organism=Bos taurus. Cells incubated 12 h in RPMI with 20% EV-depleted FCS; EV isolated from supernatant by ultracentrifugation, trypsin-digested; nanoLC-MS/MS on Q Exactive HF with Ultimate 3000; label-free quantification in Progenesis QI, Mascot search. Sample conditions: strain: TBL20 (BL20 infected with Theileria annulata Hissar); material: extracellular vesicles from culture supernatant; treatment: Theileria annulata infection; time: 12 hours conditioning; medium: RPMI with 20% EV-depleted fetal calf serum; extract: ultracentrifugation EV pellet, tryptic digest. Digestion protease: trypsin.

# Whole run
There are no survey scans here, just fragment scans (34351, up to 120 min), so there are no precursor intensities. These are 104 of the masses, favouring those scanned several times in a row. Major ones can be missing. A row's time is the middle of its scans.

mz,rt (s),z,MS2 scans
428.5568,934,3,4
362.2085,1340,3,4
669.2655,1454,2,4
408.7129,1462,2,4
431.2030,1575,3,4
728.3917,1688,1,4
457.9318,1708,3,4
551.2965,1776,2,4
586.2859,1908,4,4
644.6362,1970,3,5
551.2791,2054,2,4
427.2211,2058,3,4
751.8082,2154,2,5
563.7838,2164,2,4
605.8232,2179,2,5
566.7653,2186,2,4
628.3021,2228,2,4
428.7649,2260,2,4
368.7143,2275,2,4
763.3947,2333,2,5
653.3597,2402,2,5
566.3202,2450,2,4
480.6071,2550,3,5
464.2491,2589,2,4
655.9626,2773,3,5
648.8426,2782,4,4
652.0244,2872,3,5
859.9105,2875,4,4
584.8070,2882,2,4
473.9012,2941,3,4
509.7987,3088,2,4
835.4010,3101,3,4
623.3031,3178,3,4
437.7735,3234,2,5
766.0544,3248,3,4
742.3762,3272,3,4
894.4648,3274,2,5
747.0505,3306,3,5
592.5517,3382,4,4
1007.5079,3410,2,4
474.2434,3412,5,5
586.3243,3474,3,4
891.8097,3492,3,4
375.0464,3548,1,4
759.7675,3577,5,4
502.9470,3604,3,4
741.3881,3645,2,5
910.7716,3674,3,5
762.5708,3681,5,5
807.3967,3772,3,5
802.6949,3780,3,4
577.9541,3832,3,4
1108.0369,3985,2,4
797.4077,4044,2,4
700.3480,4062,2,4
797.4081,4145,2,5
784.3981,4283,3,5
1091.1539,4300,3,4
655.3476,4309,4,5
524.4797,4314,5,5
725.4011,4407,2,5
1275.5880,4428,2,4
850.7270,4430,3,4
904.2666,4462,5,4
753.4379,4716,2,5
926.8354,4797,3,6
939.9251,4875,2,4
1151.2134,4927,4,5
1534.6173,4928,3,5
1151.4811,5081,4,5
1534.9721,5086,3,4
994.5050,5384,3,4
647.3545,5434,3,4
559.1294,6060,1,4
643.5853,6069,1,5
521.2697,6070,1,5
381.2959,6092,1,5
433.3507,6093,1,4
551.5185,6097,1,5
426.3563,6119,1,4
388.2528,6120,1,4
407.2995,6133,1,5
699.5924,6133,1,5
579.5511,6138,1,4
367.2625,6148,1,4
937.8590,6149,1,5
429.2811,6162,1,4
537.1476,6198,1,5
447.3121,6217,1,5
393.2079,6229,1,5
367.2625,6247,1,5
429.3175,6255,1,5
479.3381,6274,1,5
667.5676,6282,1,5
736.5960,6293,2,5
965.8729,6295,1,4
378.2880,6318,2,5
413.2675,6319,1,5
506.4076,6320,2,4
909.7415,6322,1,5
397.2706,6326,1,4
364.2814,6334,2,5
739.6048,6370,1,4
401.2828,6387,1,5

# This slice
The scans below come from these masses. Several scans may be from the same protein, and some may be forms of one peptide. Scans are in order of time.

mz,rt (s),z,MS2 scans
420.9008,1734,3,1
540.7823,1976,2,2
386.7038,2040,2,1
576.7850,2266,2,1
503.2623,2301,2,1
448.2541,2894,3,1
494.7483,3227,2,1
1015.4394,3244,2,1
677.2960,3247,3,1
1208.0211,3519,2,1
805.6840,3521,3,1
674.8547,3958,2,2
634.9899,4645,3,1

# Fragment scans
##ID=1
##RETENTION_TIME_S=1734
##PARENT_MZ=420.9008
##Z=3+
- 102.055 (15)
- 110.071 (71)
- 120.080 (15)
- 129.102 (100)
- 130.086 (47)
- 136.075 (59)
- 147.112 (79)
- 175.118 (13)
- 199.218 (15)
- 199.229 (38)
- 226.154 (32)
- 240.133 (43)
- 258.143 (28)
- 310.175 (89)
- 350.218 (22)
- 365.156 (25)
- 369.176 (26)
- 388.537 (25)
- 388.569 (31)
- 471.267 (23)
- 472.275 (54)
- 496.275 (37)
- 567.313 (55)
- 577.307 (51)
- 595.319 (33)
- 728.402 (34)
Matched peaks: 147.112 (y1 +K) | 310.175 (y2 +Y) | 496.275 (y4 +SV) | 567.313 (y5 +A) | 350.218 (b3 +VLH) | 595.319 (b6 +GST) | 129.102 (y1-H2O) | 130.086 (y1-NH3) | 577.307 (b6-H2O) | 240.133 (int VAS-H2O) | 258.143 (int VAS) | 110.071 (Imm-H) | 136.075 (Imm-Y)
Sequences that fit:
1) VLHGSTVASVYK, near certain
From: Paraoxonase (PON1, Q2KIW1)

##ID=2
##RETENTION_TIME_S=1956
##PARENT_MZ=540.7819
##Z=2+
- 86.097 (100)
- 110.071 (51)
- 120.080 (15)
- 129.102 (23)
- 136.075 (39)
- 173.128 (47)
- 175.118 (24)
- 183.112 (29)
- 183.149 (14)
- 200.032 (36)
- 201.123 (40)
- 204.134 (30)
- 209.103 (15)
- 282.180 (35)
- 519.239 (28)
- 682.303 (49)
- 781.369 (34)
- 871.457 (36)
Matched peaks: 204.134 (y2 +GK) | 519.239 (y5 +AED) | 682.303 (y6 +Y) | 781.369 (y7 +V) | 201.123 (b2 +VT) | 129.102 (y1-H2O) | 183.112 (b2-H2O) | 282.180 (b3-H2O) | 173.128 (a2) | 136.075 (Imm-Y)
Sequences that fit:
1) VTVVYAEDGK, near certain
From: Paraoxonase (PON1, Q2KIW1)

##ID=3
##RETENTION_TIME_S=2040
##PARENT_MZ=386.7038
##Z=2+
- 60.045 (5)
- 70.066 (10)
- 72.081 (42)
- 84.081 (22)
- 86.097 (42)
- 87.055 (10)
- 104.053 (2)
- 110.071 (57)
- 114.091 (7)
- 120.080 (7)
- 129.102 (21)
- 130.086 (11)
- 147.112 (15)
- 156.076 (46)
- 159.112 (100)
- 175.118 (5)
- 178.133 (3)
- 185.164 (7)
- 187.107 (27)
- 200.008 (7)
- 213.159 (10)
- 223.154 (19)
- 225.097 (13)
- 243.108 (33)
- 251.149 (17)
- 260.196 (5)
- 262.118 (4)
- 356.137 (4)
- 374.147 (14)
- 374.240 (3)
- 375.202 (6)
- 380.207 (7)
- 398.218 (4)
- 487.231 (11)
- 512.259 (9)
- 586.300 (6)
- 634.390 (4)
Matched peaks: 156.076 (y1 +H) | 243.108 (y2 +S) | 374.147 (y3 +M) | 487.231 (y4 +L) | 586.300 (y5 +V) | 187.107 (b2 +SV) | 225.097 (y2-H2O) | 356.137 (y3-H2O) | 60.045 (a1) | 159.112 (a2) | 185.164 (int VL-CO) | 213.159 (int VL) | 72.081 (Imm-V) | 86.097 (Imm-L/I) | 104.053 (Imm-M) | 110.071 (Imm-H)
Sequences that fit:
1) SVVLMSH, near certain
From: Phosphoglycerate kinase 1 (PGK1, Q3T0P6)

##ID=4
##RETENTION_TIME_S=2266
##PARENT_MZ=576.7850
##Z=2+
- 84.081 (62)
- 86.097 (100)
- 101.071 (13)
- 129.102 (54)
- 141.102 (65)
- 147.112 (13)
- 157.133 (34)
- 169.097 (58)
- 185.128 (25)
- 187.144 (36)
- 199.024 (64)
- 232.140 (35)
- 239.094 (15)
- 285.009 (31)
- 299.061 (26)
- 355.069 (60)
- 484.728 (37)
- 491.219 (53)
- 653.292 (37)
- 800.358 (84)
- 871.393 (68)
Matched peaks: 147.112 (y1 +K) | 653.292 (y6) | 800.358 (y7 +F) | 871.393 (y8 +A) | 484.728 (y9^2+ +P) | 185.128 (b2 +IA) | 129.102 (y1-H2O) | 157.133 (a2) | 141.102 (int AP-CO) | 169.097 (int AP) | 84.081 (Imm-K-NH3) | 86.097 (Imm-L/I)
Sequences that fit:
1) IAPAFSSMSNK, very likely
From: Thioredoxin-like protein 1 (TXNL1, A0AAA9SQ31)

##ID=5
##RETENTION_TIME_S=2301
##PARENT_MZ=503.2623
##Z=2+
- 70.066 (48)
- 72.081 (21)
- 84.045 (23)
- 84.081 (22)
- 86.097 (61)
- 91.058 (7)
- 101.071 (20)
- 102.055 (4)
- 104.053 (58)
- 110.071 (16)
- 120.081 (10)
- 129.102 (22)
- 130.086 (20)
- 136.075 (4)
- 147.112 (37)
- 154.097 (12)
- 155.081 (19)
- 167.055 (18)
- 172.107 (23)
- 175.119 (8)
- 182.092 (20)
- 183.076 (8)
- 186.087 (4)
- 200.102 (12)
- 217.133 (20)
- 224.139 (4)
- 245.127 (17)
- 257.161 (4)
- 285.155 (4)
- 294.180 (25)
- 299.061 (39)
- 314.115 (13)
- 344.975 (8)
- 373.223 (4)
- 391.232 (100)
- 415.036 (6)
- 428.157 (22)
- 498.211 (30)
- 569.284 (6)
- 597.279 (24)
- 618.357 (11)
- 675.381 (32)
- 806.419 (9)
Matched peaks: 147.112 (y1 +K) | 294.180 (y2 +F) | 391.232 (y3 +P) | 618.357 (y6 +GAV) | 675.381 (y7 +G) | 806.419 (y8 +M) | 200.102 (b2 +QA) | 129.102 (y1-H2O) | 130.086 (y1-NH3) | 373.223 (y3-H2O) | 182.092 (b2-H2O) | 183.076 (b2-NH3) | 314.115 (b3-NH3) | 428.157 (b5-NH3) | 498.211 (b6-H2O) | 597.279 (b7-H2O) | 101.071 (a1) | 172.107 (a2) | 186.087 (int GGA) | 217.133 (int PF-CO) | 245.127 (int PF) | 285.155 (int GGAV) | 70.066 (Imm-P) | 72.081 (Imm-V) | 84.045 (Imm-Q-NH3) | 84.081 (Imm-K-NH3) | 104.053 (Imm-M) | 120.081 (Imm-F)
Sequences that fit:
1) QAMGGAVPFK, near certain
From: Phosphoserine phosphatase (PSPH, Q2KHU0)

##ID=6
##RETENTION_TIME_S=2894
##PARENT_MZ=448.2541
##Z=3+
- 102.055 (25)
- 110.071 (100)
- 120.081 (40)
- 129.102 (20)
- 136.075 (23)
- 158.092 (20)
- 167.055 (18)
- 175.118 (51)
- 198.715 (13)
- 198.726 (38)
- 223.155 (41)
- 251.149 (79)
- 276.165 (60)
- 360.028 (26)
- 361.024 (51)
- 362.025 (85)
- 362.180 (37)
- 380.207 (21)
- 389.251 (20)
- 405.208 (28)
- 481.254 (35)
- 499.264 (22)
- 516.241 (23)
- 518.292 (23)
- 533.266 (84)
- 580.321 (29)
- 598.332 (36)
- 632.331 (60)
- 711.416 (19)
Matched peaks: 175.118 (y1 +R) | 276.165 (y2 +T) | 405.208 (y3 +E) | 533.266 (y4 +Q) | 632.331 (y5 +V) | 251.149 (b2 +HL) | 499.264 (b4 +FT) | 598.332 (b5 +V) | 711.416 (b6 +L) | 158.092 (y1-NH3) | 516.241 (y4-NH3) | 380.207 (b3-H2O) | 481.254 (b4-H2O) | 580.321 (b5-H2O) | 223.155 (a2) | 102.055 (Imm-E) | 110.071 (Imm-H) | 120.081 (Imm-F)
Sequences that fit:
1) HLFTVLVQETR, near certain
From: Acidic mammalian chitinase (CHIA, Q95M17)

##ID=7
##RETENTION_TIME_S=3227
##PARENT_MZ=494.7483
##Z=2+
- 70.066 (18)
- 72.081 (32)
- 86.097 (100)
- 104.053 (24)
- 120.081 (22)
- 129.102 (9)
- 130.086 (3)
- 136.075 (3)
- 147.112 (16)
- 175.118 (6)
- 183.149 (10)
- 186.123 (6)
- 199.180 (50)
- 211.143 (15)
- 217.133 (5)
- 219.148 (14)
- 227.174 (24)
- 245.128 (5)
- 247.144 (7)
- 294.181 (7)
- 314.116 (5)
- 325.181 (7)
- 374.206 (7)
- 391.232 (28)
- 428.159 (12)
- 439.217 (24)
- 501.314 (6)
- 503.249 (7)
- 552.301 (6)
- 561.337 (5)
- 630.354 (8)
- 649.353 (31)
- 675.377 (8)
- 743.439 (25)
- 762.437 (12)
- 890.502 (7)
Compared with scan 5, this peptide measures about 17.03 Da lighter. The peaks in common include scan 5's y1, y2, y3 and y7.
Matched peaks: 147.112 (y1 +K) | 294.181 (y2 +F) | 391.232 (y3 +P) | 561.337 (y5 +AV) | 675.377 (y7 +GG) | 314.116 (b3 +[Gln->pyro-Glu]-QAM) | 428.159 (b5 +GG) | 129.102 (y1-H2O) | 130.086 (y1-NH3) | 374.206 (y3-NH3) | 70.066 (Imm-P) | 72.081 (Imm-V) | 104.053 (Imm-M) | 120.081 (Imm-F)
Sequences that fit:
1) [Gln->pyro-Glu]-QAMGGAVPFK, near certain
From: Phosphoserine phosphatase (PSPH, Q2KHU0)
Apparently also in the isolation window: LIIPIYEK (2+, m/z 494.81): 227.174 (b2) | 439.217 (y3) | 552.301 (y4) | 649.353 (y5) | 762.437 (y6)

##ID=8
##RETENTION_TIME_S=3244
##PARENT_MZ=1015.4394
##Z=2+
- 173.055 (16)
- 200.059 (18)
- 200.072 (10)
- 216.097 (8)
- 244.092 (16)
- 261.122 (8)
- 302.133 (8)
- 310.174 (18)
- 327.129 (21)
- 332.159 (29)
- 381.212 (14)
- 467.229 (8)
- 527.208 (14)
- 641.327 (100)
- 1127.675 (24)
Matched peaks: 310.174 (y2 +YK) | 381.212 (y3 +A) | 641.327 (y5 +PY) | 173.055 (b2 +DG) | 244.092 (b3 +A) | 327.129 (b4-H2O) | 527.208 (b6-H2O) | 216.097 (a3) | 261.122 (int PY) | 302.133 (int ATE) | 332.159 (int PYA)
Sequences that fit:
1) DGATEAWDDSQNVPYAYK, very likely
From: Acidic mammalian chitinase (CHIA, Q95M17)

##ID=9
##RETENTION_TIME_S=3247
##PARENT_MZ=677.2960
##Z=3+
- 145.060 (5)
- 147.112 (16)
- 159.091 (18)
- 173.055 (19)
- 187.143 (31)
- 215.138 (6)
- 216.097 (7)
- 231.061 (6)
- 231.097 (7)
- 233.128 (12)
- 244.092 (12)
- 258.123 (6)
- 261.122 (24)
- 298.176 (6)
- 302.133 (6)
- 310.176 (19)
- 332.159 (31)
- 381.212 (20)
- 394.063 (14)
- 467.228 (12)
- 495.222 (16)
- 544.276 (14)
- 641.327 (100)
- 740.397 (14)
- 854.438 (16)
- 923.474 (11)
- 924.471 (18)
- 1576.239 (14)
The same neutral mass as scan 8, at another charge and at about the same time. Shared peaks include that scan's b2, b3, y2, y3 and y5.
Matched peaks: 147.112 (y1 +K) | 310.176 (y2 +Y) | 381.212 (y3 +A) | 544.276 (y4 +Y) | 641.327 (y5 +P) | 740.397 (y6 +V) | 854.438 (y7 +N) | 173.055 (b2 +DG) | 244.092 (b3 +A) | 145.060 (a2) | 216.097 (a3) | 231.061 (int DD) | 231.097 (int TE) | 233.128 (int PY-CO) | 258.123 (int AW) | 261.122 (int PY) | 302.133 (int ATE) | 332.159 (int PYA) | 495.222 (int PYAY) | 159.091 (Imm-W)
Sequences that fit:
1) DGATEAWDDSQNVPYAYK, near certain
From: Acidic mammalian chitinase (CHIA, Q95M17)

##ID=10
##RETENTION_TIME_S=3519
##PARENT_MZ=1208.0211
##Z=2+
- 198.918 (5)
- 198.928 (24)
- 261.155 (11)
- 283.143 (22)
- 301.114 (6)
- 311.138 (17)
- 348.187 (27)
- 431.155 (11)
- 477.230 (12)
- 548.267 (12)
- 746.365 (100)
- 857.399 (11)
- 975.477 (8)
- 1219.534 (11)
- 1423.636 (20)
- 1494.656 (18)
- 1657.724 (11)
Matched peaks: 261.155 (y3 +GGK) | 348.187 (y4 +S) | 477.230 (y5 +E) | 548.267 (y6 +A) | 746.365 (y8 +PT) | 975.477 (y10 +TQ) | 1219.534 (y12 +DE) | 1423.636 (y14 +GF) | 1494.656 (y15 +A) | 1657.724 (y16 +Y) | 311.138 (b2 +FY) | 857.399 (y9-NH3) | 283.143 (a2) | 301.114 (int NGE)
Sequences that fit:
1) FYFNGEYAGFDETQPTAESGGK, near certain
From: Phosphoserine phosphatase (PSPH, Q2KHU0)

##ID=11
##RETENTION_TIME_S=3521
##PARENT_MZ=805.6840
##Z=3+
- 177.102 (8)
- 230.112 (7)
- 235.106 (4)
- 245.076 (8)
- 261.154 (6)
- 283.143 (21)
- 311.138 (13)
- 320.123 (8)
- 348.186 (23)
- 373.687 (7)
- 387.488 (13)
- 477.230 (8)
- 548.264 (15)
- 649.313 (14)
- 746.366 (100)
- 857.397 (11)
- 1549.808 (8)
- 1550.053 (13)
Same neutral mass as scan 10, in a different charge state and at about the same time. Recurring here: scan 10's b2, y3, y4, y5, y6 and y8.
Matched peaks: 261.154 (y3 +GGK) | 348.186 (y4 +S) | 477.230 (y5 +E) | 548.264 (y6 +A) | 649.313 (y7 +T) | 746.366 (y8 +P) | 373.687 (y8^2+) | 311.138 (b2 +FY) | 230.112 (y5-H2O^2+) | 857.397 (y9-NH3) | 283.143 (a2) | 235.106 (int YA) | 245.076 (int DE) | 320.123 (int GFD)
Sequences that fit:
1) FYFNGEYAGFDETQPTAESGGK, very likely
From: Phosphoserine phosphatase (PSPH, Q2KHU0)

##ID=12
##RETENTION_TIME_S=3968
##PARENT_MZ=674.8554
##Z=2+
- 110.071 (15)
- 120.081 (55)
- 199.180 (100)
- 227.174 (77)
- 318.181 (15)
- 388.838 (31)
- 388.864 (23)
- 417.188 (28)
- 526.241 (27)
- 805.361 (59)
Matched peaks: 417.188 (y3 +HNF) | 805.361 (y7) | 227.174 (b2 +LI) | 199.180 (a2) | 318.181 (int IGF) | 526.241 (int PAYGH) | 110.071 (Imm-H) | 120.081 (Imm-F)
Sequences that fit:
1) LIIGFPAYGHNF, likely
From: Acidic mammalian chitinase (CHIA, Q95M17), if the peptide is right

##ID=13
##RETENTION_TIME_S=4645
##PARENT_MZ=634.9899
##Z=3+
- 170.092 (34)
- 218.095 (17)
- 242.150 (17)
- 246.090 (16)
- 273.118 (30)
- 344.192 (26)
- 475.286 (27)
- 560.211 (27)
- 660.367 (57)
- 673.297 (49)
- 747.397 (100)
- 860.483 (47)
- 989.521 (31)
Matched peaks: 475.286 (y4) | 660.367 (y6 +GQ) | 747.397 (y7 +S) | 860.483 (y8 +I) | 989.521 (y9 +E) | 246.090 (b2 +NM) | 560.211 (b5 +ADQ) | 673.297 (b6 +I) | 344.192 (y3-H2O) | 218.095 (a2) | 242.150 (int QI) | 273.118 (int SGQ)
Sequences that fit:
1) NMADQIIQEISGQIQSK, near certain
From: Transketolase (TKT, Q6B855)

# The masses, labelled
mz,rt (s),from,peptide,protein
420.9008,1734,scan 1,VLHGSTVASVYK,PON1
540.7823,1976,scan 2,VTVVYAEDGK,PON1
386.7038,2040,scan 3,SVVLMSH,PGK1
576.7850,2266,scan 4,IAPAFSSMSNK,TXNL1
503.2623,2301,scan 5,QAMGGAVPFK,PSPH
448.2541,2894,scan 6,HLFTVLVQETR,CHIA
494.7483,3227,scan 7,[Gln->pyro-Glu]-QAMGGAVPFK,PSPH
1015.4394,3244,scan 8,DGATEAWDDSQNVPYAYK,CHIA
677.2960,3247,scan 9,DGATEAWDDSQNVPYAYK,CHIA
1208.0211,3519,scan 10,FYFNGEYAGFDETQPTAESGGK,PSPH
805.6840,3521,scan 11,FYFNGEYAGFDETQPTAESGGK,PSPH
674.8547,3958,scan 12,LIIGFPAYGHNF (uncertain),"CHIA, if the peptide is right"
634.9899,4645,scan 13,NMADQIIQEISGQIQSK,TKT

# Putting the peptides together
- Scans 1 and 2: 2 peptides of Paraoxonase (PON1, Q2KIW1). These scans cover residues 317-338 of its 355 residues.
- Scans 5, 7, 10 and 11: 2 peptides of Phosphoserine phosphatase (PSPH, Q2KHU0). These scans cover residues 50-59 and 137-158 of its 225 residues.
- Scans 6, 8 and 9: 2 peptides of Acidic mammalian chitinase (CHIA, Q95M17). These scans cover residues 153-163 and 312-329 of its 472 residues. Scan 12 may belong here too.